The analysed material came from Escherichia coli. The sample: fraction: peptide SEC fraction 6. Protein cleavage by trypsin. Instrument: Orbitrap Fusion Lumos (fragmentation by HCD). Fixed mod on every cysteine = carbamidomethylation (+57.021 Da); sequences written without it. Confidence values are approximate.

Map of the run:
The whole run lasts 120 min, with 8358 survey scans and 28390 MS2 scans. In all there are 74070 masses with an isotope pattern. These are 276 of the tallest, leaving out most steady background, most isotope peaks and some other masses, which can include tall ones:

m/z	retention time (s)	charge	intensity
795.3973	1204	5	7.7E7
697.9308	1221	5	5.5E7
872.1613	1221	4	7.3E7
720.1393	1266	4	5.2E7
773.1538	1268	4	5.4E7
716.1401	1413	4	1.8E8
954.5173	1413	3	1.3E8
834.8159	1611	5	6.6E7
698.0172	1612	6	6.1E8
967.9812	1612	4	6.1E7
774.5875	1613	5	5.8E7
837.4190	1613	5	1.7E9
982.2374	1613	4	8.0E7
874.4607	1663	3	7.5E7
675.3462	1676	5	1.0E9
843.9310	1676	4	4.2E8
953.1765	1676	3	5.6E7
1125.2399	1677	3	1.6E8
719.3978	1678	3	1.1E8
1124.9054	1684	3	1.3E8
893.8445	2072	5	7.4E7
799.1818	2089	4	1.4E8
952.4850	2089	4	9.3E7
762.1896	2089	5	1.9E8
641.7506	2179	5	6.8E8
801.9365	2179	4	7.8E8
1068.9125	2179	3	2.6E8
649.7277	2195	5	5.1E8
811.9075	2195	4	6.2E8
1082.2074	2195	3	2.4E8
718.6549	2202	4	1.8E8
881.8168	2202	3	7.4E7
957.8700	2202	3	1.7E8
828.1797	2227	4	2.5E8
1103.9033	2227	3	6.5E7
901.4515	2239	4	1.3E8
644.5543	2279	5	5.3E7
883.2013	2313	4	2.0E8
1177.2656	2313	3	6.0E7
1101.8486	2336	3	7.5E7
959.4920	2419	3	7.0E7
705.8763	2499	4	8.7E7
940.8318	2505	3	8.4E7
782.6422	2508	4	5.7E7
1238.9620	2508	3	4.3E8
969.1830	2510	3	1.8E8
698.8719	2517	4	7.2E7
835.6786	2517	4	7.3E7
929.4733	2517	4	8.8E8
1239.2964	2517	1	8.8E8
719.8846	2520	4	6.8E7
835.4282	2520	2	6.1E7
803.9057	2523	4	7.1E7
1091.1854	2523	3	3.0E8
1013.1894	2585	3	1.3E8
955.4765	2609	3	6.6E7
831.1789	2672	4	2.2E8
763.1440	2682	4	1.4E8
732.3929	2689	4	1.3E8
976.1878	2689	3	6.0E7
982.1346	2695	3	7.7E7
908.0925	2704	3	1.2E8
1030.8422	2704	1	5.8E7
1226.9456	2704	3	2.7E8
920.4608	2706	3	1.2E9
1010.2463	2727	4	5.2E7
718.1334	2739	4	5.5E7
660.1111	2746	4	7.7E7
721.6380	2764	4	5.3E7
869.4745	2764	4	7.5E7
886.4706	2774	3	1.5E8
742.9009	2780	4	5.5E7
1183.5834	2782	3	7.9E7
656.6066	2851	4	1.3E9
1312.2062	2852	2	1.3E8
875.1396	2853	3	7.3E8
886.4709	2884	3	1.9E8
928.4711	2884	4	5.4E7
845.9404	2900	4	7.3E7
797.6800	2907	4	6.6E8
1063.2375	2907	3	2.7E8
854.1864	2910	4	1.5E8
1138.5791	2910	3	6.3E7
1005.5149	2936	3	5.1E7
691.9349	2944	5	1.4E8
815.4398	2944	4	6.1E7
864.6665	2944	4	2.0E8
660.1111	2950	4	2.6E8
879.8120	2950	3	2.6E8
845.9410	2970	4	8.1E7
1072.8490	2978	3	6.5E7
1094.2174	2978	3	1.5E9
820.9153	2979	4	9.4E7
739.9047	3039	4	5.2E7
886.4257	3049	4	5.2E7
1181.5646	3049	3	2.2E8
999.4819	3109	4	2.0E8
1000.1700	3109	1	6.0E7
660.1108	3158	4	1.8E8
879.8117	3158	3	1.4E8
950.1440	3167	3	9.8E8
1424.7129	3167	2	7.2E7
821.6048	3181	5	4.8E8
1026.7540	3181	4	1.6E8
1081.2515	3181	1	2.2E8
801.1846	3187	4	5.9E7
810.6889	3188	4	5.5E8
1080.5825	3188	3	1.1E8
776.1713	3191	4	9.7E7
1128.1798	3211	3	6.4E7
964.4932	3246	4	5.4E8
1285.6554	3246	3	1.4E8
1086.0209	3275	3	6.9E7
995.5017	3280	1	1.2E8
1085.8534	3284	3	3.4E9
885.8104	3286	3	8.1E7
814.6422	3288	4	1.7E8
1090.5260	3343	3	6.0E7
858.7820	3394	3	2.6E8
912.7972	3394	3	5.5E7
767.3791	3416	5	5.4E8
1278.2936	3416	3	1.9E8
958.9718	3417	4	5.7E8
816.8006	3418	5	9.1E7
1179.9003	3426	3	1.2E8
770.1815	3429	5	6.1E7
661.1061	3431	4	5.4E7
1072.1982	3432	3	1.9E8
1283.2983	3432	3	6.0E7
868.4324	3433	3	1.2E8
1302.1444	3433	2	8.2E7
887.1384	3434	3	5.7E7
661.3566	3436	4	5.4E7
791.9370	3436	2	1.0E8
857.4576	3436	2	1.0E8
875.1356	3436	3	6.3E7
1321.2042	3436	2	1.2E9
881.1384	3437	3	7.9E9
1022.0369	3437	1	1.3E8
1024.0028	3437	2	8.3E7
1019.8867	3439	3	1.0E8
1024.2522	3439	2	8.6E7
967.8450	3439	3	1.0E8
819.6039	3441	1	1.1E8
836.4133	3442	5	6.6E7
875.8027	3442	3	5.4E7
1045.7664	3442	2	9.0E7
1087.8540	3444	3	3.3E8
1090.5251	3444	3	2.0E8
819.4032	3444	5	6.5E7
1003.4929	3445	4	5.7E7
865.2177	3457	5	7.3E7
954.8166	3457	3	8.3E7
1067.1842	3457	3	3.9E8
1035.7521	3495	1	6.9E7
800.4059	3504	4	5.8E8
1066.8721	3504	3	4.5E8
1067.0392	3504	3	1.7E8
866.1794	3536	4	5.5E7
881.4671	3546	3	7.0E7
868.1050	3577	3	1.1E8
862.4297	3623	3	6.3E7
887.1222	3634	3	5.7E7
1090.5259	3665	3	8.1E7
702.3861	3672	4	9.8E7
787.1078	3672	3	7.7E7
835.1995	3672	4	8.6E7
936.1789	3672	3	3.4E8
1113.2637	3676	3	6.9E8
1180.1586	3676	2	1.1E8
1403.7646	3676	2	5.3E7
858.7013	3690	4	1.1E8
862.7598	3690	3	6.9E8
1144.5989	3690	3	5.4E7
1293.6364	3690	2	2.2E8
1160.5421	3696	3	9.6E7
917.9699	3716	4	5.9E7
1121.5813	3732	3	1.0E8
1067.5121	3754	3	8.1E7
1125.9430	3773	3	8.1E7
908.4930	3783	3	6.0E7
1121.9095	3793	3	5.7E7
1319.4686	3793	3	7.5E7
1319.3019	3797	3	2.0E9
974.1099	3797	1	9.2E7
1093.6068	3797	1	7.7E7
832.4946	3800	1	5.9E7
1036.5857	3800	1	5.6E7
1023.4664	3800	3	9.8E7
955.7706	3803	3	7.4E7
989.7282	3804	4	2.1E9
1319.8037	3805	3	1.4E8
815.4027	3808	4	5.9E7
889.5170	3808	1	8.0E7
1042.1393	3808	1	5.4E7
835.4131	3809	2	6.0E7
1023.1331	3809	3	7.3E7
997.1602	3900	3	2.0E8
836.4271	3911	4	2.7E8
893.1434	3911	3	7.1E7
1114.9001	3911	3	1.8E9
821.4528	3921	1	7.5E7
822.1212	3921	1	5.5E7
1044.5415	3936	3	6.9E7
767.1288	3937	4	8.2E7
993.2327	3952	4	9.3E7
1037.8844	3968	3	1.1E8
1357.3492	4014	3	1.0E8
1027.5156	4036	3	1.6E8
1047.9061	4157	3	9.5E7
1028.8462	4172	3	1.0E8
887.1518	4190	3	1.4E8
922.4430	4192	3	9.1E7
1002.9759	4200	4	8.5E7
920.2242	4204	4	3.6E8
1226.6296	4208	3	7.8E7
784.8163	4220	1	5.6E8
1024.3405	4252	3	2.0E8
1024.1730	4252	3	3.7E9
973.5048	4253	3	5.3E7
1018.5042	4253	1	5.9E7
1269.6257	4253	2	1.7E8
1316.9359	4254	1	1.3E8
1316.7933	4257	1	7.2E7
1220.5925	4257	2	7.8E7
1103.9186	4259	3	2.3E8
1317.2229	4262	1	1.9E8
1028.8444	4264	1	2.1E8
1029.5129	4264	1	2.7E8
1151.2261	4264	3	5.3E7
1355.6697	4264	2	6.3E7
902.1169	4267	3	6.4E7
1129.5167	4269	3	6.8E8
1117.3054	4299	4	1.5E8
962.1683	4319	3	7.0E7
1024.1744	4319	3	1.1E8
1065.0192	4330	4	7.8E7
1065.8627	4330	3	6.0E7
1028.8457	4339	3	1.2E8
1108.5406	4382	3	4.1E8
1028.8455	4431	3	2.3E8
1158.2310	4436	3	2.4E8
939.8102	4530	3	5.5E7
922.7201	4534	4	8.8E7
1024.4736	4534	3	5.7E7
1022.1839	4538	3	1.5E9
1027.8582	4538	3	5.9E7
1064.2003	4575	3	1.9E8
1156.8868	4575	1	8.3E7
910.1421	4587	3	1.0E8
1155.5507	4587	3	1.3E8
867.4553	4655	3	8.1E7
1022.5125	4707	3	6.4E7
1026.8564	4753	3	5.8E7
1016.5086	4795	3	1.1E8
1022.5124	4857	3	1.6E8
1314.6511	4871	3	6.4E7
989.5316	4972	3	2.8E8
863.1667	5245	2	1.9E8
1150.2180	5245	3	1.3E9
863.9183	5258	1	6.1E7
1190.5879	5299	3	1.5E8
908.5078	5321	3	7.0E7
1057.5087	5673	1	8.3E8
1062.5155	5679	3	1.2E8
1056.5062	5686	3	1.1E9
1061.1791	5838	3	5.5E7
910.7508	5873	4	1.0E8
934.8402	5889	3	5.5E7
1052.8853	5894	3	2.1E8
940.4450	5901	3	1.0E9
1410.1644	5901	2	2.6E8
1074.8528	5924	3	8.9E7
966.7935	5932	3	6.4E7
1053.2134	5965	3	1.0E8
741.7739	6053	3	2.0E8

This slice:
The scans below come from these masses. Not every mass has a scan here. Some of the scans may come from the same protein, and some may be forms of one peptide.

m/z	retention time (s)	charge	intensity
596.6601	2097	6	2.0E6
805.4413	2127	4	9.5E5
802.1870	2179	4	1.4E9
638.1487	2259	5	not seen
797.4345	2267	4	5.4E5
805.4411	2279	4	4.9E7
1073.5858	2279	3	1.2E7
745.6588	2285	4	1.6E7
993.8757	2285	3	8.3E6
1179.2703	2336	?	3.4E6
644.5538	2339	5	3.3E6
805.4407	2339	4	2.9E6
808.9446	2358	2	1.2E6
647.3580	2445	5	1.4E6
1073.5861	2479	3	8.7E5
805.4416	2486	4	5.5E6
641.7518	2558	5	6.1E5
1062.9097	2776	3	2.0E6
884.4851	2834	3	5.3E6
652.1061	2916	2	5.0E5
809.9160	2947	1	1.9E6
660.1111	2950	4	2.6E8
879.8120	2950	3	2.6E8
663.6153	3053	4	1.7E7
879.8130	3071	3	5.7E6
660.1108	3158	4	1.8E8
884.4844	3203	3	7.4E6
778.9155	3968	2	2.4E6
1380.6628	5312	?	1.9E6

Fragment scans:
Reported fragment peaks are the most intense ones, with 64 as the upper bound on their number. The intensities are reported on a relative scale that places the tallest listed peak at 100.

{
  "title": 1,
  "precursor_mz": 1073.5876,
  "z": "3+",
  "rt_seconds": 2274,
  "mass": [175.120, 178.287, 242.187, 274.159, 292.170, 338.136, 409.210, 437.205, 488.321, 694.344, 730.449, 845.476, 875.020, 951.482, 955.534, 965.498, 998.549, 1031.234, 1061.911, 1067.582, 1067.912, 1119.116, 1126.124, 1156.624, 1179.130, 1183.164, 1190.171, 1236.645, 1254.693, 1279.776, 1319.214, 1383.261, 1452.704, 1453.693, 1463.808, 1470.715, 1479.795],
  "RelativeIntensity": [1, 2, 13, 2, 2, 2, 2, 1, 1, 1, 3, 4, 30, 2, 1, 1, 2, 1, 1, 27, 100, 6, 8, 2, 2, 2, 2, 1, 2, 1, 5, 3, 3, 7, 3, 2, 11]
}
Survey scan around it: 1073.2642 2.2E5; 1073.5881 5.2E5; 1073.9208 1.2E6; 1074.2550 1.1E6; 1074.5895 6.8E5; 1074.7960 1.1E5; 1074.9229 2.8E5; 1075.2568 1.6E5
Likeliest peptide: QPEVKEEKPE(me)FDPILLRPVDDLELTVR
How sure: 0.15
Alternatives: QPEVKEE(me)KPEFDPILLRPVDDLELTVR (0.15); QPEVKEEKPEFD(me)PILLRPVDDLELTVR (0.05); anything else (0.65)
The fragments leave the site open.
Peak labels under the best match: {"y1": 175.120, "y4": 488.321, "y6": 730.449, "y7": 845.476, "y10": 1156.624, "y15++": 875.020, "y19++": 1126.124, "y20++": 1190.171, "y21++": 1254.693, "y22++": 1319.214, "y23++": 1383.261, "y24+++": 955.534, "y25+++": 998.549, "b12": 1470.715, "b3-NH3": 338.136, "b4-NH3": 437.205, "b6-NH3": 694.344, "b8-NH3": 951.482, "b12-H2O": 1452.704, "b12-NH3": 1453.693, "b20-NH3++": 1179.130, "b21-NH3++": 1236.645, "precursor-H2O+++": 1067.582, "precursor-NH3+++": 1067.912}

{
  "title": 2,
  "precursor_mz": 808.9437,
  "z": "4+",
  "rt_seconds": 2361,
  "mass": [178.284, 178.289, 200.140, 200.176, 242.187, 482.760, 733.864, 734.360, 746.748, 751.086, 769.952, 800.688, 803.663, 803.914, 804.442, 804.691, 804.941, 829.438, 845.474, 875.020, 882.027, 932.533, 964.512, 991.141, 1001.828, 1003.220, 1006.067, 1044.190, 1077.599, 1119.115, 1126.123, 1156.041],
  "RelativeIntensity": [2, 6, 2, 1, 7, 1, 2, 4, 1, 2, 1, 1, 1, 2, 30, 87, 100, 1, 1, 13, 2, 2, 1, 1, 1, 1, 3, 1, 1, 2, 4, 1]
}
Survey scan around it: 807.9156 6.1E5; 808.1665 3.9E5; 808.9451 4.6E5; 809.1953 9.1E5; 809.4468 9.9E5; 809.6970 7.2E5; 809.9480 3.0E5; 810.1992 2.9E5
Likeliest peptide: QPE(me)VKEEKPE(me)FDPILLRPVDDLELTVR
How sure: 0.10
Alternatives: QPEVKE(me)EKPE(me)FDPILLRPVDDLELTVR (0.10); QPEVKEE(me)KPE(me)FDPILLRPVDDLELTVR (0.10); anything else (0.70)
The fragments leave the site open.
Peak labels under the best match: {"y7": 845.474, "y13++": 769.952, "y15++": 875.020, "y16++": 932.533, "y17++": 1006.067, "y18++": 1077.599, "y19++": 1126.123, "y19+++": 751.086, "y25+++": 1003.220, "b8-H2O": 964.512, "b8-H2O++": 482.760, "b12-H2O++": 733.864, "b12-NH3++": 734.360, "precursor-H2O++++": 804.442, "precursor-NH3++++": 804.691, "precursor-NH3++++ isotope": 804.941}

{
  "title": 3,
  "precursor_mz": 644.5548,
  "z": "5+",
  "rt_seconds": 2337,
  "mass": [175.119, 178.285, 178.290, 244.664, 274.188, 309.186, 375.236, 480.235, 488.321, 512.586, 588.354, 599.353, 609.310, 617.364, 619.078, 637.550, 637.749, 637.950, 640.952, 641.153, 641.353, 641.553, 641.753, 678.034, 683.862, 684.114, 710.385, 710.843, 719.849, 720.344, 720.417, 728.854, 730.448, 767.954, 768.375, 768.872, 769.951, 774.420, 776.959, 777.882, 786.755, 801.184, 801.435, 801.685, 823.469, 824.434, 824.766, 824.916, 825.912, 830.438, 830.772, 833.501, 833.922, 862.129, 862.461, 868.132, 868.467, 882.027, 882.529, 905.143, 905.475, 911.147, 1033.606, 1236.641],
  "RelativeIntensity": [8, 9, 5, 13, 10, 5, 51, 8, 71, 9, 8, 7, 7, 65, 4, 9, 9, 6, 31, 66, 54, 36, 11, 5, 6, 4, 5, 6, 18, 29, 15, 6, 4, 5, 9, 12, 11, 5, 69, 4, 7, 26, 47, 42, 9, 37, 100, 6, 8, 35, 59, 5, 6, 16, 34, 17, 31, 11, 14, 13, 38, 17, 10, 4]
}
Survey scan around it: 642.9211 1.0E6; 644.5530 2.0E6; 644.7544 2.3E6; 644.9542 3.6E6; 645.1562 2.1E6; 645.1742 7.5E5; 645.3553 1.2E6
Likeliest peptide: QPEVKEEKPEFDPILLR(me)PVDDLELTVR
How sure: 0.15
Alternatives: QPEVKEEKPEFDPILLRPVD(me)DLELTVR (0.10); QPEVKEEKPEFDPILLRPVDD(me)LELTVR (0.10); anything else (0.65)
The fragments leave the site open.
Peak labels under the best match: {"y1": 175.119, "y2": 274.188, "y3": 375.236, "y4": 488.321, "y4++": 244.664, "y5": 617.364, "y5++": 309.186, "y6": 730.448, "y12++": 720.417, "y13++": 776.959, "y14++": 833.501, "y15++": 882.027, "y15+++": 588.354, "b12++": 728.854, "b14++": 833.922, "b21+++": 830.438, "b22+++": 868.132, "b23+++": 911.147, "y5-H2O": 599.353, "y13-H2O++": 767.954, "b12-H2O++": 719.849, "b12-NH3++": 720.344, "b13-H2O++": 768.375, "b13-NH3++": 768.872, "b14-H2O++": 824.916, "b21-NH3++": 1236.641, "precursor-H2O^5": 640.952, "precursor-NH3^5": 641.153, "precursor-NH3^5 isotope": 641.353, "precursor-NH3^5 2nd isotope": 641.553, "precursor-NH3^5 3rd isotope": 641.753, "b21+++ isotope": 830.772, "b22+++ isotope": 868.467, "y15++ isotope": 882.529}

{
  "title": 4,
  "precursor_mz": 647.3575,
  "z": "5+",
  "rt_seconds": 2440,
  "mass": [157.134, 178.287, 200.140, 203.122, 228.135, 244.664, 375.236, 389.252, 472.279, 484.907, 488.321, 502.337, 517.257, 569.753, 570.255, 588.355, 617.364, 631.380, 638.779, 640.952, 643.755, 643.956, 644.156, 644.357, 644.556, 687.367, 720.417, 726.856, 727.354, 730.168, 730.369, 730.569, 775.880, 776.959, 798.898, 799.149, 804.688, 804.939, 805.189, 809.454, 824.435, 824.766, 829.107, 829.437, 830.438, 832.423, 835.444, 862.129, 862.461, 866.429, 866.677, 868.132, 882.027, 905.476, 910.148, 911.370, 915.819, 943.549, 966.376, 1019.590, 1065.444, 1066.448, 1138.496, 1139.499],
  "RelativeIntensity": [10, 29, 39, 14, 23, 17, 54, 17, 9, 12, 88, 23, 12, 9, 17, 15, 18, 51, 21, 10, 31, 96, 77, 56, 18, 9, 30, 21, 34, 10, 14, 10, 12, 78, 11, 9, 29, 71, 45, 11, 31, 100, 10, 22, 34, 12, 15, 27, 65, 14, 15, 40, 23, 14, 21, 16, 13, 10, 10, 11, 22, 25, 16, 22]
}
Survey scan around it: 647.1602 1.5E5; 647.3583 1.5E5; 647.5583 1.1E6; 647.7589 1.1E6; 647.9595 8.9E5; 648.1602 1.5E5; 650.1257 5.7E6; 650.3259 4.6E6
Likeliest peptide: none found

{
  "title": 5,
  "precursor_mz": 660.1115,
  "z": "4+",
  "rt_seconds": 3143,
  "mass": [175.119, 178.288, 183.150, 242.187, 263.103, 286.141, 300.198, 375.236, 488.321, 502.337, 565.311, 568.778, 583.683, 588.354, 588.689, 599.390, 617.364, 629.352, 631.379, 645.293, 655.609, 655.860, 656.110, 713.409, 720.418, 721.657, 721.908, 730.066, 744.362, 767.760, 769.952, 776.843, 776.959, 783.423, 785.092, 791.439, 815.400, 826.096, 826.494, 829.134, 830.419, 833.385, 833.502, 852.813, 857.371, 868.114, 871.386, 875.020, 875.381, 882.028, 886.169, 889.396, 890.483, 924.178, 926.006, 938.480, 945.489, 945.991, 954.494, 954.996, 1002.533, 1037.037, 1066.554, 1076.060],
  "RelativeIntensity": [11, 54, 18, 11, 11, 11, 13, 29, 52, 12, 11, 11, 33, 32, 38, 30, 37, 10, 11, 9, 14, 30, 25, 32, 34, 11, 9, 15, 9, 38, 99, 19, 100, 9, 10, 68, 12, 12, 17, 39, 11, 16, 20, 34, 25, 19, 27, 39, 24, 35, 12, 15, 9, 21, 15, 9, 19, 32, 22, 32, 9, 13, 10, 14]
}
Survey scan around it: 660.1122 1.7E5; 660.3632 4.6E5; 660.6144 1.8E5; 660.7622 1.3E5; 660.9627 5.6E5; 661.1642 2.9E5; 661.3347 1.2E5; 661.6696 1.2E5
Likeliest peptide: E(me)EKPEFDPILLRPVDDLELTVR
How sure: 0.10
Alternatives: EE(me)KPEFDPILLRPVDDLELTVR (0.10); EEKPE(me)FDPILLRPVDDLELTVR (0.10); anything else (0.70)
The fragments leave the site open.
Peak labels under the best match: {"y1": 175.119, "y3": 375.236, "y4": 488.321, "y5": 617.364, "y12++": 713.409, "y13++": 769.952, "y14++": 826.494, "y15++": 875.020, "y15+++": 583.683, "b7": 889.396, "b16++": 954.494, "b7-H2O": 871.386, "b16-H2O++": 945.489, "b17-NH3++": 1002.533, "b18-H2O++": 1066.554, "precursor-H2O++++": 655.609, "precursor-NH3++++": 655.860, "precursor-NH3++++ isotope": 656.110, "b16-H2O++ isotope": 945.991, "b16++ isotope": 954.996}

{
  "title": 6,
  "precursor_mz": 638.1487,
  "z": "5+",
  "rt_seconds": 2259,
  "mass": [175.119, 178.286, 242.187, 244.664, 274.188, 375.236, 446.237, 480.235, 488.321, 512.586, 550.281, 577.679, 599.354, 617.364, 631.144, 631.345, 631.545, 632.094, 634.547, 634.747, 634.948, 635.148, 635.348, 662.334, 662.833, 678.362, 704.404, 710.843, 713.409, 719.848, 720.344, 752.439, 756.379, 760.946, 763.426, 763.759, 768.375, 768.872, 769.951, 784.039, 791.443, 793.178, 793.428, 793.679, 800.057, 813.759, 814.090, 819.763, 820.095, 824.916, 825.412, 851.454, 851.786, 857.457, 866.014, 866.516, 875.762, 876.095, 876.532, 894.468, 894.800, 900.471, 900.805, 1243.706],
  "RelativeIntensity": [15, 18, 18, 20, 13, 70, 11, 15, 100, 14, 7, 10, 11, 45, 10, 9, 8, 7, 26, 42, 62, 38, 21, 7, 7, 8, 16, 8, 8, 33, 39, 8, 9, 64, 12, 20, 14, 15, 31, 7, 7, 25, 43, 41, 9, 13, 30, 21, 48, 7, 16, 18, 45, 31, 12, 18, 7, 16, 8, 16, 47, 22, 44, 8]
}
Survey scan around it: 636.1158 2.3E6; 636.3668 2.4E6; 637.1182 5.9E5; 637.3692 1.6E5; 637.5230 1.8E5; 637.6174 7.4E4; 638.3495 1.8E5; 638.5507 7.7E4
Likeliest peptide: no confident match

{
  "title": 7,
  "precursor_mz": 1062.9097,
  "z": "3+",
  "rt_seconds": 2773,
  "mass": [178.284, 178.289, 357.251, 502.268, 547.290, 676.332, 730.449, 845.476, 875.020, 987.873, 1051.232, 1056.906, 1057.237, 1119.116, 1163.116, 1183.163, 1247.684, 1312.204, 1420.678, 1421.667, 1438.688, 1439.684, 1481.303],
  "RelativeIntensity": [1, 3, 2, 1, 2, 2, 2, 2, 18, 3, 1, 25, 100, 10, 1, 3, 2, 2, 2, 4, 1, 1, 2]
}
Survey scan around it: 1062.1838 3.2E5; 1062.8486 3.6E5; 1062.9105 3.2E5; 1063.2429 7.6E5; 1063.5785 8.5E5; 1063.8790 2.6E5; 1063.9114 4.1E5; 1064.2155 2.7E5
Likeliest peptide: QPE(-h2o)VKEEKPEFDPILLRPVDDLELTVR
How sure: 0.35
Alternatives: anything else (0.65)
Peak labels: {"y6": 730.449, "y7": 845.476, "y15++": 875.020, "y19++": 1119.116, "y20++": 1183.163, "y21++": 1247.684, "y22++": 1312.204, "y25++": 1481.303, "y25+++": 987.873, "b12": 1438.688, "b5-NH3": 547.290, "b6-NH3": 676.332, "b12-H2O": 1420.678, "b12-NH3": 1421.667, "b20-NH3++": 1163.116, "precursor-H2O+++": 1056.906, "precursor-NH3+++": 1057.237, "KPEF internal": 502.268, "b12 isotope": 1439.684}

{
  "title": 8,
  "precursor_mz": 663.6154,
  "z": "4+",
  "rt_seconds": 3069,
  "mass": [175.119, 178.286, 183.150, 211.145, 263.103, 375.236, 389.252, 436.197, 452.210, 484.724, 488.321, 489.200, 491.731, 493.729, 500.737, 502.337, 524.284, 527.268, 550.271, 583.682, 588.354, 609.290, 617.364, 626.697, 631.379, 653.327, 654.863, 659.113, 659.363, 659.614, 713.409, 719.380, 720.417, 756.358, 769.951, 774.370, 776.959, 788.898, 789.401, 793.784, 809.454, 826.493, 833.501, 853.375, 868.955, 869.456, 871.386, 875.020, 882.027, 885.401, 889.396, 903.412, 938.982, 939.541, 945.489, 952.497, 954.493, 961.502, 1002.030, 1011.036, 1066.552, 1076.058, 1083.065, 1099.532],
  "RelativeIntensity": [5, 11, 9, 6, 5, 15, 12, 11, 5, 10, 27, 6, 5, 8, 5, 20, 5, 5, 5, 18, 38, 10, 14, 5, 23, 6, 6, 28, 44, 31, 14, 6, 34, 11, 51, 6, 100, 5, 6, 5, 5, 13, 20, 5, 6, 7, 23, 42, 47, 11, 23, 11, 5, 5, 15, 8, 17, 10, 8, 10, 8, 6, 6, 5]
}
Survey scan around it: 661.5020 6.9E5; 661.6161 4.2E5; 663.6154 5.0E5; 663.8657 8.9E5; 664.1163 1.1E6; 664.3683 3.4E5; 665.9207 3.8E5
Likeliest peptide: E(me)EKPEFDPILLRPVDDLE(me)LTVR
How sure: 0.25
Alternatives: EE(me)KPEFDPILLRPVDDLE(me)LTVR (0.25); EEKPE(me)FDPILLRPVDDLE(me)LTVR (0.25); anything else (0.25)
The fragments leave the site open.
Peak labels under the best match: {"y1": 175.119, "y3": 375.236, "y4": 488.321, "y5": 631.379, "y12++": 720.417, "y13++": 776.959, "y14++": 833.501, "y15++": 882.027, "y15+++": 588.354, "y16++": 939.541, "y16+++": 626.697, "y20+++": 793.784, "b6": 774.370, "b7": 889.396, "b8++": 493.729, "b9": 1099.532, "b9++": 550.271, "b16++": 954.493, "b17++": 1011.036, "y11-H2O++": 654.863, "b5-H2O": 609.290, "b6-H2O": 756.358, "b7-H2O": 871.386, "b7-H2O++": 436.197, "b8-H2O++": 484.724, "b16-H2O++": 945.489, "b17-H2O++": 1002.030, "precursor-H2O++++": 659.113, "precursor-NH3++++": 659.363, "PI-CO internal": 183.150, "PI internal": 211.145, "FD internal": 263.103, "PEFD internal": 489.200, "precursor-NH3++++ isotope": 659.614}

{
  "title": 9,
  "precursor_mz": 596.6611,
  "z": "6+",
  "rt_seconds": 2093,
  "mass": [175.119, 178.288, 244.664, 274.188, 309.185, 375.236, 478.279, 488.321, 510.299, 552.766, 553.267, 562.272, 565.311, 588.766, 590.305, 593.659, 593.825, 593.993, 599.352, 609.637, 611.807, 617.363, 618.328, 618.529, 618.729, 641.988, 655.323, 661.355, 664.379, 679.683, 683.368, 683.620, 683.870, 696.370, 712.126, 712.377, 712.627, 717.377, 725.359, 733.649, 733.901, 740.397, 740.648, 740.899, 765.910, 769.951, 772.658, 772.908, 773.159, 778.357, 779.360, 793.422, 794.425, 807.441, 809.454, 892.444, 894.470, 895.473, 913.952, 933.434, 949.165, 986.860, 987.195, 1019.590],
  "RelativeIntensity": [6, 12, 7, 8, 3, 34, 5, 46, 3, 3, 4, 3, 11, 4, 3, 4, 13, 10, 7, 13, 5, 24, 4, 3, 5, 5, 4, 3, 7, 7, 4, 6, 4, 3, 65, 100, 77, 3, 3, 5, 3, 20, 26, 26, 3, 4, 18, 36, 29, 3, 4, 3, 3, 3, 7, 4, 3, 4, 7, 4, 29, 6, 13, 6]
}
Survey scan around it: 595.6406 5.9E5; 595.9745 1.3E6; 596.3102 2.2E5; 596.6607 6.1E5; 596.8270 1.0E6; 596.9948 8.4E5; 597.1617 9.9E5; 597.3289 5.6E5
Likeliest peptide: DVRQPEVKEEKPEFDPILLRPVDDLELTVR
How sure: 0.90
Peak labels: {"y1": 175.119, "y2": 274.188, "y3": 375.236, "y4": 488.321, "y4++": 244.664, "y5": 617.363, "y5++": 309.185, "y13++": 769.951, "b6": 725.359, "b15++": 913.952, "b15+++": 609.637, "b16+++": 641.988, "b17+++": 679.683, "b18+++": 717.377, "b24+++": 949.165, "b25+++": 986.860, "y5-H2O": 599.352, "precursor-H2O^6": 593.659, "precursor-NH3^6": 593.825, "precursor-NH3^6 isotope": 593.993, "b25+++ isotope": 987.195}

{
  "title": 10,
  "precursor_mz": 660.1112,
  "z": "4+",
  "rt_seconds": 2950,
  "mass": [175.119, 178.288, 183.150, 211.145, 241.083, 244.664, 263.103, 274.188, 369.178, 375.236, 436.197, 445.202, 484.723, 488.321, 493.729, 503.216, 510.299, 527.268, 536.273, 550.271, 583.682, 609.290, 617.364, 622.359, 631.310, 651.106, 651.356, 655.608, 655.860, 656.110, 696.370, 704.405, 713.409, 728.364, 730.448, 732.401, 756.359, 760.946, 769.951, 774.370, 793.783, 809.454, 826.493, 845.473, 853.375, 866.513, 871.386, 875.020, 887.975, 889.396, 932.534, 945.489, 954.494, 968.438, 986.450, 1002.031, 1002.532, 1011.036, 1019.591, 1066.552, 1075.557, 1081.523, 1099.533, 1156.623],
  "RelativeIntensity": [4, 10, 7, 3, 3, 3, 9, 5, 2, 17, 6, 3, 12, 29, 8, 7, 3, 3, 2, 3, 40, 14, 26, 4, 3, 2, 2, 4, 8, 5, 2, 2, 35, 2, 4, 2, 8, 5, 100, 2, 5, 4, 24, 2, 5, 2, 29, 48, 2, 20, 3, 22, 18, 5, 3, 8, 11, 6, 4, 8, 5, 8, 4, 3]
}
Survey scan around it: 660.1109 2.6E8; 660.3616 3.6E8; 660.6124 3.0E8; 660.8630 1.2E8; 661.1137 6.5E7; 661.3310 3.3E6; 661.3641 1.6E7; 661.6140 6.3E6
Compared with scan 9, this peptide measures about 937.51 Da lighter. The peaks in common include scan 9's y1, y2, y3, y4, y4++, y5 and y13++. Moved by the same mass, divided by the ion's charge: scan 9's b15++ to 445.202 (b7++ here).
Likeliest peptide: EEKPE(me)FDPILLRPVDDLELTVR
How sure: 0.85
Alternatives: anything else (0.15)
Peak labels: {"y1": 175.119, "y2": 274.188, "y3": 375.236, "y4": 488.321, "y4++": 244.664, "y5": 617.364, "y6": 730.448, "y7": 845.473, "y10": 1156.623, "y12++": 713.409, "y13++": 769.951, "y14++": 826.493, "y15++": 875.020, "y15+++": 583.682, "y16++": 932.534, "y20+++": 793.783, "b6": 774.370, "b7": 889.396, "b7++": 445.202, "b8": 986.450, "b8++": 493.729, "b9": 1099.533, "b9++": 550.271, "b16++": 954.494, "b17++": 1011.036, "b18++": 1075.557, "y12-H2O++": 704.405, "y13-H2O++": 760.946, "y15-NH3++": 866.513, "b2-H2O": 241.083, "b3-H2O": 369.178, "b5-H2O": 609.290, "b6-H2O": 756.359, "b7-H2O": 871.386, "b7-H2O++": 436.197, "b8-H2O": 968.438, "b8-H2O++": 484.723, "b9-H2O": 1081.523, "b12-H2O++": 732.401, "b15-H2O++": 887.975, "b16-H2O++": 945.489, "b17-H2O++": 1002.031, "b17-NH3++": 1002.532, "b18-H2O++": 1066.552, "precursor-H2O++++": 655.608, "precursor-NH3++++": 655.860, "PI-CO internal": 183.150, "PI internal": 211.145, "FD internal": 263.103, "PE(me)FD internal": 503.216, "precursor-NH3++++ isotope": 656.110}

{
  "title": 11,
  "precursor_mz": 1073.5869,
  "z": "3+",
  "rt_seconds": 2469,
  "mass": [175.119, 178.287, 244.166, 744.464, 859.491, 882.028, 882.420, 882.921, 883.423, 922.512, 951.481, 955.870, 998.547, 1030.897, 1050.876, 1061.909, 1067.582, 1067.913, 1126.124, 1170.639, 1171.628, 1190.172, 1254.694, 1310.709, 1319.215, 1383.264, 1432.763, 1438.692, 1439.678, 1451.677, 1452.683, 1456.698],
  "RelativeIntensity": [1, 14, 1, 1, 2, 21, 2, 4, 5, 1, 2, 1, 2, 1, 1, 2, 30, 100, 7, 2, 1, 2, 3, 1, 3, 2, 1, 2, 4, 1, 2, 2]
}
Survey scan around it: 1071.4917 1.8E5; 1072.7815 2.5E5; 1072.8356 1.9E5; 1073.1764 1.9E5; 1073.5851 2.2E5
Likeliest peptide: QPEVKEEKPEFDPILLRPVDDLE(me)LTVR
How sure: 0.35
Alternatives: anything else (0.65)
Peak labels: {"y1": 175.119, "y6": 744.464, "y7": 859.491, "y10": 1170.639, "y15++": 882.028, "y19++": 1126.124, "y20++": 1190.172, "y21++": 1254.694, "y22++": 1319.215, "y23++": 1383.264, "y25+++": 998.547, "y26+++": 1030.897, "b12": 1456.698, "y22-NH3++": 1310.709, "b8-NH3": 951.481, "b12-H2O": 1438.692, "b12-NH3": 1439.678, "b20-H2O++": 1171.628, "precursor-H2O+++": 1067.582, "precursor-NH3+++": 1067.913}

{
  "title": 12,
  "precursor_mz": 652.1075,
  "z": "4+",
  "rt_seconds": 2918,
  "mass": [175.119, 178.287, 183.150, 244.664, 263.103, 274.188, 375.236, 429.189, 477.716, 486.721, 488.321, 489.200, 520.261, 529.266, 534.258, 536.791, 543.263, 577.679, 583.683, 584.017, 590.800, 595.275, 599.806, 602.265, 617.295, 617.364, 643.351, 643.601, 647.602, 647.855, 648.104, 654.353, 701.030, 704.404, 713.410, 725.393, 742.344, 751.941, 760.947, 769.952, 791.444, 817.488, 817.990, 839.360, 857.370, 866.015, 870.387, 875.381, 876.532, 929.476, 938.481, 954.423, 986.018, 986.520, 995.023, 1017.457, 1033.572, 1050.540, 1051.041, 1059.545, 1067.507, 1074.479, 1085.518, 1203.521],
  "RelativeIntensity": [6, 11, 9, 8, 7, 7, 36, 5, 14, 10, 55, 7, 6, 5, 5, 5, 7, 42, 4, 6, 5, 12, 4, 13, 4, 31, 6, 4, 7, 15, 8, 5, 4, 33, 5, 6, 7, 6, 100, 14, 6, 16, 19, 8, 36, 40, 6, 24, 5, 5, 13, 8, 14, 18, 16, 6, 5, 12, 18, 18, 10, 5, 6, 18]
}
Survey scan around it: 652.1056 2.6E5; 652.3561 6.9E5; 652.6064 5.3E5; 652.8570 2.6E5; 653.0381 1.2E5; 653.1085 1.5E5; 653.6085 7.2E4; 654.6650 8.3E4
Likeliest peptide: EEKPEFDPILLRPVD(-h2o)DLELTVR
How sure: 0.40
Alternatives: EEKPEFDPILLRPVDD(-h2o)LELTVR (0.40); anything else (0.20)
The fragments leave the site open.
Peak labels under the best match: {"y1": 175.119, "y2": 274.188, "y3": 375.236, "y4": 488.321, "y4++": 244.664, "y5": 617.364, "y12++": 704.404, "y13++": 760.947, "y14++": 817.488, "y15++": 866.015, "y15+++": 577.679, "b7": 875.381, "b8++": 486.721, "b9": 1085.518, "b9++": 543.263, "b10++": 599.806, "b16++": 938.481, "b17++": 995.023, "b18++": 1059.545, "y13-H2O++": 751.941, "b5-H2O": 595.275, "b6-H2O": 742.344, "b7-H2O": 857.370, "b7-H2O++": 429.189, "b8-H2O": 954.423, "b8-H2O++": 477.716, "b9-H2O": 1067.507, "b9-H2O++": 534.258, "b10-H2O++": 590.800, "b12-H2O++": 725.393, "b16-H2O++": 929.476, "b17-H2O++": 986.018, "b17-NH3++": 986.520, "b18-H2O++": 1050.540, "b18-NH3++": 1051.041, "precursor-H2O++++": 647.602, "FD internal": 263.103, "PEFD internal": 489.200, "precursor-H2O++++ isotope": 647.855, "precursor-H2O++++ 2nd isotope": 648.104, "y14++ isotope": 817.990}

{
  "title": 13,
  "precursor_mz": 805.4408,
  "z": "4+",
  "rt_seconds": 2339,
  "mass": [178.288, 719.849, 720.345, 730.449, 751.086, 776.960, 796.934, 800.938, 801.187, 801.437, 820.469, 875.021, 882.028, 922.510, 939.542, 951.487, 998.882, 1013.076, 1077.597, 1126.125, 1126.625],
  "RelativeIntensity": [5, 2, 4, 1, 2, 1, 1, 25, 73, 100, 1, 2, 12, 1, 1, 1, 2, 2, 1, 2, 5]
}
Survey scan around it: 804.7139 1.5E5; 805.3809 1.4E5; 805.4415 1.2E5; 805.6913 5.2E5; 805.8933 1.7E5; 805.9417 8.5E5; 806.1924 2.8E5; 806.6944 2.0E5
Likeliest peptide: unidentified

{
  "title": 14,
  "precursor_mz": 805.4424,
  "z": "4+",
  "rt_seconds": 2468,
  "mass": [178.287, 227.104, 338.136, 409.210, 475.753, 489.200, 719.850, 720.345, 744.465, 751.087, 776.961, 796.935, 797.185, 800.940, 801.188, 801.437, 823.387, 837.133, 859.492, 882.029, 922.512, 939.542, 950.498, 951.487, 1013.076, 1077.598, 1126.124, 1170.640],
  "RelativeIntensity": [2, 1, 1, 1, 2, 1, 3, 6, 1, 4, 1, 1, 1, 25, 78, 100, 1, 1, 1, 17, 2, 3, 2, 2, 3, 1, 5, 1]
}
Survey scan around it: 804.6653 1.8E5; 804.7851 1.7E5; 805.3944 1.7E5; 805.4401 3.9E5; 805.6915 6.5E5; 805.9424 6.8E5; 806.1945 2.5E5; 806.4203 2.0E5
Likeliest peptide: QPEVKEEKPEFDPILLRPVDDLE(me)LTVR
How sure: 0.35
Alternatives: anything else (0.65)
Peak labels: {"y6": 744.465, "y7": 859.492, "y10": 1170.640, "y13++": 776.961, "y15++": 882.029, "y16++": 939.542, "y17++": 1013.076, "y18++": 1077.598, "y19++": 1126.124, "y19+++": 751.087, "y23+++": 922.512, "b3-NH3": 338.136, "b7-NH3": 823.387, "b8-H2O": 950.498, "b8-NH3": 951.487, "b8-H2O++": 475.753, "b12-H2O++": 719.850, "b12-NH3++": 720.345, "precursor-H2O++++": 800.940, "precursor-NH3++++": 801.188, "PE internal": 227.104, "PEFD internal": 489.200, "precursor-NH3++++ isotope": 801.437}

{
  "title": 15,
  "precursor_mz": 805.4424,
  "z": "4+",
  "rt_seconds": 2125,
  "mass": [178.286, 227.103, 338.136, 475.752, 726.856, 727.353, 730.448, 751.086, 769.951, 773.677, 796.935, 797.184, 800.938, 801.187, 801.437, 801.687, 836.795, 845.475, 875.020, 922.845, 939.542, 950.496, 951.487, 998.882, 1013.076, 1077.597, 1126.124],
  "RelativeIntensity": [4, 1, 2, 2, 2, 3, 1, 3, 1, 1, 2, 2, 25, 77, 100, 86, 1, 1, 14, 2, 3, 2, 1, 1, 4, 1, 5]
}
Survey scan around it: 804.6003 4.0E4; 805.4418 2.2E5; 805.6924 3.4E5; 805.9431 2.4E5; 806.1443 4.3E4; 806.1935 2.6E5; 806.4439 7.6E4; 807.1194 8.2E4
Likeliest peptide: none found

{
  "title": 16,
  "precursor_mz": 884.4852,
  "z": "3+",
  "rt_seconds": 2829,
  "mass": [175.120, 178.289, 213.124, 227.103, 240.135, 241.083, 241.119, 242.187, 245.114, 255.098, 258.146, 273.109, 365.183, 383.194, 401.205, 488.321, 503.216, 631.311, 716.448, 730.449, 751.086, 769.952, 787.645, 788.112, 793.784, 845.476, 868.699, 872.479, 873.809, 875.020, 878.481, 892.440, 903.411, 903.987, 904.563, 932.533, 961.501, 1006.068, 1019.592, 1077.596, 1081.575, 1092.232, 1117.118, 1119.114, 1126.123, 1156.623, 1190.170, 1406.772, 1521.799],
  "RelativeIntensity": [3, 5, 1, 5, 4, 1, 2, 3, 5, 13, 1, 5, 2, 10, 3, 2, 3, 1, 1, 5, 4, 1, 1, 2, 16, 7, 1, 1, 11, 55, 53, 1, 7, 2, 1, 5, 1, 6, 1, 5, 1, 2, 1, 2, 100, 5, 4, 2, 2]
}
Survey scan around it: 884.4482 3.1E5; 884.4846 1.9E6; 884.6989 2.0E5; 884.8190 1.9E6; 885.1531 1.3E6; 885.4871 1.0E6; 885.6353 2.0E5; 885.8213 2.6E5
Likeliest peptide: EE(me)KPE(me)FDPILLRPVDDLELTVR
How sure: 0.45
Alternatives: E(me)EKPE(me)FDPILLRPVDDLELTVR (0.45)
The fragments leave the site open.
Peak labels under the best match: {"y1": 175.120, "y4": 488.321, "y6": 730.449, "y7": 845.476, "y10": 1156.623, "y13++": 769.952, "y15++": 875.020, "y16++": 932.533, "y17++": 1006.068, "y18++": 1077.596, "y19++": 1126.123, "y19+++": 751.086, "y20++": 1190.170, "y20+++": 793.784, "b2": 273.109, "b3": 401.205, "b7": 903.411, "b15++": 903.987, "b16++": 961.501, "y19-H2O++": 1117.118, "b2-H2O": 255.098, "b3-H2O": 383.194, "b4-NH3++": 241.119, "a2": 245.114, "precursor-H2O+++": 878.481, "PE(me)FD internal": 503.216}

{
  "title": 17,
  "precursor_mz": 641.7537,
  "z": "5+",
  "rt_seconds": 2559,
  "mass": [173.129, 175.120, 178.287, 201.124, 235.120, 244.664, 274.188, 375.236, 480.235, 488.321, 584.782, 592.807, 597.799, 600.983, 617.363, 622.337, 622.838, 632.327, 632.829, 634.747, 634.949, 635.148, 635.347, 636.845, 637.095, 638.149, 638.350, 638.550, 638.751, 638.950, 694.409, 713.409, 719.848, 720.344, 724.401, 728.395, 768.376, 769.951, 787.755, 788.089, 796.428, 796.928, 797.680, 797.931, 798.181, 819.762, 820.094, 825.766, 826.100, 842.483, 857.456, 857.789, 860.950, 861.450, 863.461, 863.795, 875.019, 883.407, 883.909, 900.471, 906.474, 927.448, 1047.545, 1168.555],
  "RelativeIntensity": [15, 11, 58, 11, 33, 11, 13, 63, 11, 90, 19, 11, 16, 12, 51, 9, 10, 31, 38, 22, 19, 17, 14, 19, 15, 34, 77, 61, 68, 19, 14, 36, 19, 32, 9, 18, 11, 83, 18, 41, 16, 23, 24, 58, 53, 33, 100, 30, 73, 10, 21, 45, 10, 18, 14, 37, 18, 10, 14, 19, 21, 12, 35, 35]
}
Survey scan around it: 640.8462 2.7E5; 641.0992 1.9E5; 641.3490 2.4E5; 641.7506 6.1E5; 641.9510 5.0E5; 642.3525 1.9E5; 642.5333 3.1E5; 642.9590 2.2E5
Relative to scan 9, the neutral mass is about 370.19 Da lighter. Recurring here: scan 9's y1, y2, y3, y4, y4++, y5 and y13++. Shifted by that mass, divided by the ion's charge: scan 9's b24+++ to 825.766 (b21+++ here), b25+++ to 863.461 (b22+++ here).
Likeliest peptide: QPEVKEEKPEFDPILLRPVDDLELTVR
How sure: 0.90
Peak labels: {"y1": 175.120, "y2": 274.188, "y3": 375.236, "y4": 488.321, "y4++": 244.664, "y5": 617.363, "y12++": 713.409, "y13++": 769.951, "y15++": 875.019, "b21+++": 825.766, "b22+++": 863.461, "b23+++": 906.474, "b9-H2O": 1047.545, "b12-H2O++": 719.848, "b12-NH3++": 720.344, "b13-H2O++": 768.376, "precursor-H2O^5": 638.149, "precursor-NH3^5": 638.350, "precursor-NH3^5 isotope": 638.550, "precursor-NH3^5 2nd isotope": 638.751, "precursor-NH3^5 3rd isotope": 638.950, "b21+++ isotope": 826.100, "b22+++ isotope": 863.795}

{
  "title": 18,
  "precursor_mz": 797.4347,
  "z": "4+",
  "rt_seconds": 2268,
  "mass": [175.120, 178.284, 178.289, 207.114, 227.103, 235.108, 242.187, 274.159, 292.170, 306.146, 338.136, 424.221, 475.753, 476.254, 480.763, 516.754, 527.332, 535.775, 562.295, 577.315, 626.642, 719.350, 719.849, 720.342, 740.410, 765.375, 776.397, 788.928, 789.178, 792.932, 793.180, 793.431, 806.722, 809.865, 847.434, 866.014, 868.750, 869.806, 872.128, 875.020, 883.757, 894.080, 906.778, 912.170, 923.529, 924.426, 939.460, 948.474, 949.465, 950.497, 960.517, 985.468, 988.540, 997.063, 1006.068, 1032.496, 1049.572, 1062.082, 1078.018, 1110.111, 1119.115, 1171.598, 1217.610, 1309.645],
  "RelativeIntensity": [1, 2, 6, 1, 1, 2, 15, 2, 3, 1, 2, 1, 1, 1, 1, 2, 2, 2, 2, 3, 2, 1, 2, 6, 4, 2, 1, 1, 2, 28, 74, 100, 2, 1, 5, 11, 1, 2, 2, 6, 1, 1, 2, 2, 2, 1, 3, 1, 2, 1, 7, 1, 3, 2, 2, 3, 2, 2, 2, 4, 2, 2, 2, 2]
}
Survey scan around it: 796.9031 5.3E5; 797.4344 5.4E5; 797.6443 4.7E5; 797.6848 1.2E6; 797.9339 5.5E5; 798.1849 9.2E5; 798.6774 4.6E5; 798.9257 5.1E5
Likeliest peptide: QPEVKEEKPEFD(-h2o)PILLRPVDDLELTVR
How sure: 0.20
Alternatives: QPEVKE(-h2o)EKPEFDPILLRPVDDLELTVR (0.05); QPEVKEE(-h2o)KPEFDPILLRPVDDLELTVR (0.05); anything else (0.70)
The fragments leave the site open.
Peak labels under the best match: {"y1": 175.120, "y15++": 875.020, "y16++": 923.529, "y17++": 997.063, "y19++": 1110.111, "y19+++": 740.410, "b12++": 719.849, "y15-H2O++": 866.014, "b3-NH3": 338.136, "b8-H2O": 950.497, "b8-H2O++": 475.753, "precursor-H2O++++": 792.932, "precursor-NH3++++": 793.180, "PE internal": 227.103, "b8-H2O++ isotope": 476.254, "precursor-NH3++++ isotope": 793.431}

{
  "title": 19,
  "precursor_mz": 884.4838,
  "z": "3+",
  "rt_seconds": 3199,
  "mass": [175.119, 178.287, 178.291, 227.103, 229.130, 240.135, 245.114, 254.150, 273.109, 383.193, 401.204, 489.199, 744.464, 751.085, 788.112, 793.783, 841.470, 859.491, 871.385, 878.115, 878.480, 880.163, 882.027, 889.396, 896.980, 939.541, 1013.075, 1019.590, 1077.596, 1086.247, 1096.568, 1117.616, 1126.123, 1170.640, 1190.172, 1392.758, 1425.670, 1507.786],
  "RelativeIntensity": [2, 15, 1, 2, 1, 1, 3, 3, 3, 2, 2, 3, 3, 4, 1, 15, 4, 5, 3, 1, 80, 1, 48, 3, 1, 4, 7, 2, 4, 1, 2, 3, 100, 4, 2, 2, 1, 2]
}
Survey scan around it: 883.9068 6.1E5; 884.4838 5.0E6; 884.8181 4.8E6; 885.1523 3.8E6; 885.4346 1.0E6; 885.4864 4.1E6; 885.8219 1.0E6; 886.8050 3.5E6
Likeliest peptide: E(me)EKPEFDPILLRPVDDLE(me)LTVR
How sure: 0.20
Alternatives: EE(me)KPEFDPILLRPVDDLE(me)LTVR (0.20); anything else (0.60)
The fragments leave the site open.
Peak labels under the best match: {"y1": 175.119, "y6": 744.464, "y7": 859.491, "y10": 1170.640, "y15++": 882.027, "y16++": 939.541, "y17++": 1013.075, "y18++": 1077.596, "y19++": 1126.123, "y19+++": 751.085, "y20++": 1190.172, "y20+++": 793.783, "b2": 273.109, "b3": 401.204, "b7": 889.396, "b15++": 896.980, "y19-NH3++": 1117.616, "b3-H2O": 383.193, "b7-H2O": 871.385, "a2": 245.114, "precursor-H2O+++": 878.480, "PE internal": 227.103, "PEFD internal": 489.199}

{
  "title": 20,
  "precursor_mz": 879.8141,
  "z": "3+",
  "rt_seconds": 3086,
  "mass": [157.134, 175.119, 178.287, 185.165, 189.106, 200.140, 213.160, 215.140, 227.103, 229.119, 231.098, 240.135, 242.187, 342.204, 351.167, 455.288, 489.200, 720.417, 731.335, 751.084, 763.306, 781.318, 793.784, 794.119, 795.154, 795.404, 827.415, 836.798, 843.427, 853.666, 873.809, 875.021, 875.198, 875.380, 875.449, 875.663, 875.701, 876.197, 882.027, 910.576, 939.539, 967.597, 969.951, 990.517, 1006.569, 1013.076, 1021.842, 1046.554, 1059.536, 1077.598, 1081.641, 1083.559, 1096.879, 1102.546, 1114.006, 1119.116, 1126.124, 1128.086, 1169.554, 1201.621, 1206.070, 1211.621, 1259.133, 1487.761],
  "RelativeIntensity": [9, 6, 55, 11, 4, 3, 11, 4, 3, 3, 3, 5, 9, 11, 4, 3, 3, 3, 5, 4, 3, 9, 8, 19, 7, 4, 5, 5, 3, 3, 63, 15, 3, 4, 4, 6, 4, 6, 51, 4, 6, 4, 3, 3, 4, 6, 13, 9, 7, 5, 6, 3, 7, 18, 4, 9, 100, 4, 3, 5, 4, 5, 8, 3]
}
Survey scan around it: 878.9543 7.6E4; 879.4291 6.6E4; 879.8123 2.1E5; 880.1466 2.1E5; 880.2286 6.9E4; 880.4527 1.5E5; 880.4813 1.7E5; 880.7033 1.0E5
Likeliest peptide: EEKPEFDPILLRPVDDLE(me)LTVR
How sure: 0.15
Alternatives: EEKPEFDPILLR(me)PVDDLELTVR (0.10); EEKPEFDPILLRPVD(me)DLELTVR (0.05); EEKPEFDPILLRPVDD(me)LELTVR (0.05); anything else (0.65)
The fragments leave the site open.
Peak labels under the best match: {"y1": 175.119, "y12++": 720.417, "y15++": 882.027, "y16++": 939.539, "y17++": 1013.076, "y18++": 1077.598, "y19++": 1126.124, "y19+++": 751.084, "y20+++": 793.784, "y21+++": 836.798, "b7": 875.380, "a2": 231.098, "precursor-H2O+++": 873.809, "PEFD internal": 489.200, "y20+++ isotope": 794.119}

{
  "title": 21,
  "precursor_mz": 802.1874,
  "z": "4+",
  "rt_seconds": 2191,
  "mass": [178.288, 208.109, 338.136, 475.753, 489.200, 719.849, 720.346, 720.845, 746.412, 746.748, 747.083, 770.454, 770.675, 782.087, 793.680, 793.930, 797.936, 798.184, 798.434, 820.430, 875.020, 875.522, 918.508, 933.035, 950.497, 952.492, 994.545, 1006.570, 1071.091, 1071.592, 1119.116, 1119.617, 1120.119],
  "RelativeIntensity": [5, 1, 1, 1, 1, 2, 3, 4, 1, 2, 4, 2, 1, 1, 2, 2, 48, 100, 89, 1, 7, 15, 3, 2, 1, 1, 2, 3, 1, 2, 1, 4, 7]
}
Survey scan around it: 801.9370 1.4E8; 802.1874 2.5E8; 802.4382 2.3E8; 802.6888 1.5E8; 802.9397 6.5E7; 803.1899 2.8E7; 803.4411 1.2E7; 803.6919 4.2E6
Likeliest peptide: unknown

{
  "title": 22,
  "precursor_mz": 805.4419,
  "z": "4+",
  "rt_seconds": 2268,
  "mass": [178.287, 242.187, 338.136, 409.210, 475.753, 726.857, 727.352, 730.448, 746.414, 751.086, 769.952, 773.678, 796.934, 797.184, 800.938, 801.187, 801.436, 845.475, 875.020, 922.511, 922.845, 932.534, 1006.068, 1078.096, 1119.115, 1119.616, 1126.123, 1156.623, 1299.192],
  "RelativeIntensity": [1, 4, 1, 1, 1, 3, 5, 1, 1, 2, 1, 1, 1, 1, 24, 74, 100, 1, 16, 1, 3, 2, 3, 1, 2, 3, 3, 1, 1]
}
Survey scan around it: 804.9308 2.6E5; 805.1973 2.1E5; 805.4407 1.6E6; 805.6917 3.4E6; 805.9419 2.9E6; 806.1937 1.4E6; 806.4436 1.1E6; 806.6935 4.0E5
Likeliest peptide: QPEVKE(me)EKPEFDPILLRPVDDLELTVR
How sure: 0.10
Alternatives: QPEVKEE(me)KPEFDPILLRPVDDLELTVR (0.10); QPEVKEEKPE(me)FDPILLRPVDDLELTVR (0.10); anything else (0.70)
The fragments leave the site open.
Peak labels under the best match: {"y6": 730.448, "y7": 845.475, "y10": 1156.623, "y13++": 769.952, "y15++": 875.020, "y16++": 932.534, "y17++": 1006.068, "y19++": 1119.115, "y19+++": 746.414, "y23+++": 922.511, "b3-NH3": 338.136, "b12-H2O++": 726.857, "b12-NH3++": 727.352, "precursor-H2O++++": 800.938, "precursor-NH3++++": 801.187, "precursor-NH3++++ isotope": 801.436, "y23+++ isotope": 922.845, "y19++ isotope": 1119.616}

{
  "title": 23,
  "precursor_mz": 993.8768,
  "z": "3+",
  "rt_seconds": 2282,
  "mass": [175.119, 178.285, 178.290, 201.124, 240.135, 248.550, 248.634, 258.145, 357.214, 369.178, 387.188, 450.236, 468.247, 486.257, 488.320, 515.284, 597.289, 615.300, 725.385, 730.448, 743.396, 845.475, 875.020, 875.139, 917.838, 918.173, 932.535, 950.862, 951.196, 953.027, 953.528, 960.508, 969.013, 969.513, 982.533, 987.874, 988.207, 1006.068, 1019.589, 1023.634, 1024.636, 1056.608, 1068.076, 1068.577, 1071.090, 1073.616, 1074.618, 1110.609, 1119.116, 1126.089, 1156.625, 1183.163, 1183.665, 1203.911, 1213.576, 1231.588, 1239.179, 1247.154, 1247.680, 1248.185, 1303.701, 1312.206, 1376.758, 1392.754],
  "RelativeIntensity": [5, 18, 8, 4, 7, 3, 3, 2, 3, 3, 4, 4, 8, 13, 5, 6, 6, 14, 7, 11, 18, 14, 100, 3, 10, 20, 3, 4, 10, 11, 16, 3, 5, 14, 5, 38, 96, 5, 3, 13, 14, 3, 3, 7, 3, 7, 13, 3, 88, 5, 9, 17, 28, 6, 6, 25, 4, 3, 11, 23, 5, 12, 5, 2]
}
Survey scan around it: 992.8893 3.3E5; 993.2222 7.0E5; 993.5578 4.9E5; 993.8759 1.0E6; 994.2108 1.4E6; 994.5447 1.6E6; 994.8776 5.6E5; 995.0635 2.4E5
Against scan 17, the neutral mass is about 225.12 Da lighter. Recurring here: that scan's y1, y4 and y15++.
Likeliest peptide: EVKEEKPEFDPILLRPVDDLELTVR
How sure: 0.98
Peak labels: {"y1": 175.119, "y4": 488.320, "y6": 730.448, "y7": 845.475, "y8": 960.508, "y10": 1156.625, "y15++": 875.020, "y16++": 932.535, "y17++": 1006.068, "y19++": 1119.116, "y20++": 1183.163, "y21++": 1247.680, "y22++": 1312.206, "y22+++": 875.139, "y23+++": 917.838, "y24+++": 950.862, "b3": 357.214, "b4": 486.257, "b5": 615.300, "b6": 743.396, "b10": 1231.588, "b18++": 1068.076, "y19-NH3++": 1110.609, "y21-NH3++": 1239.179, "y22-NH3++": 1303.701, "b4-H2O": 468.247, "b5-H2O": 597.289, "b6-H2O": 725.385, "b10-H2O": 1213.576, "a2": 201.124, "precursor-H2O+++": 987.874, "precursor-NH3+++": 988.207, "KE-H2O internal": 240.135, "KE internal": 258.145, "KEE-H2O internal": 369.178, "KEE internal": 387.188, "KEEK internal": 515.284, "y23+++ isotope": 918.173, "y24+++ isotope": 951.196, "b18++ isotope": 1068.577, "y20++ isotope": 1183.665, "y21++ isotope": 1248.185}

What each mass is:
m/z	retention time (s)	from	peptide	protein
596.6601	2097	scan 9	DVRQPEVKEEKPEFDPILLRPVDDLELTVR	rpoA
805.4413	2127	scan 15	unlabelled	-
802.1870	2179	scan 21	unlabelled	-
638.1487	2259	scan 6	unlabelled	-
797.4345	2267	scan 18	QPEVKEEKPEFD(-h2o)PILLRPVDDLELTVR (only a guess)	rpoA, if the peptide is right
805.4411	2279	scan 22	QPEVKE(me)EKPEFDPILLRPVDDLELTVR (only a guess)	rpoA, if the peptide is right
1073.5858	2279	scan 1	QPEVKEEKPE(me)FDPILLRPVDDLELTVR (only a guess)	rpoA, if the peptide is right
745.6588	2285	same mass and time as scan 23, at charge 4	EVKEEKPEFDPILLRPVDDLELTVR	rpoA
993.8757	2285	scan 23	EVKEEKPEFDPILLRPVDDLELTVR	rpoA
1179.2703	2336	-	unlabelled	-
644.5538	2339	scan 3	QPEVKEEKPEFDPILLR(me)PVDDLELTVR (only a guess)	rpoA, if the peptide is right
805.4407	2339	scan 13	unlabelled	-
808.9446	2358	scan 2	QPE(me)VKEEKPE(me)FDPILLRPVDDLELTVR (only a guess)	rpoA, if the peptide is right
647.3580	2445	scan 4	unlabelled	-
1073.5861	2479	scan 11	QPEVKEEKPEFDPILLRPVDDLE(me)LTVR (only a guess)	rpoA, if the peptide is right
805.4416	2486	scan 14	QPEVKEEKPEFDPILLRPVDDLE(me)LTVR (only a guess)	rpoA, if the peptide is right
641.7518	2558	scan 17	QPEVKEEKPEFDPILLRPVDDLELTVR	rpoA
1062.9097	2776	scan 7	QPE(-h2o)VKEEKPEFDPILLRPVDDLELTVR (only a guess)	rpoA, if the peptide is right
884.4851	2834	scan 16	EE(me)KPE(me)FDPILLRPVDDLELTVR (site uncertain)	rpoA
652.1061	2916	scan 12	EEKPEFDPILLRPVD(-h2o)DLELTVR (only a guess)	rpoA, if the peptide is right
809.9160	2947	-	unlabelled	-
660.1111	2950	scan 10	EEKPE(me)FDPILLRPVDDLELTVR	rpoA
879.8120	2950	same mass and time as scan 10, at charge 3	EEKPE(me)FDPILLRPVDDLELTVR	rpoA
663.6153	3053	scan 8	E(me)EKPEFDPILLRPVDDLE(me)LTVR (only a guess)	rpoA, if the peptide is right
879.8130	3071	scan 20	EEKPEFDPILLRPVDDLE(me)LTVR (only a guess)	rpoA, if the peptide is right
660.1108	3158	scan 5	E(me)EKPEFDPILLRPVDDLELTVR (only a guess)	rpoA, if the peptide is right
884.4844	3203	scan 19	E(me)EKPEFDPILLRPVDDLE(me)LTVR (only a guess)	rpoA, if the peptide is right
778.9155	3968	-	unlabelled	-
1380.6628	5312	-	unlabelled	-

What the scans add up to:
- Scans 9, 10, 16, 17 and 23: 4 peptides of DNA-directed RNA polymerase subunit alpha (rpoA, P0A7Z6). These scans cover residues 236-265 of its 329 residues. Scans 1, 2, 3, 5, 7, 8, 11, 12, 14, 18, 19, 20 and 22 may belong here too.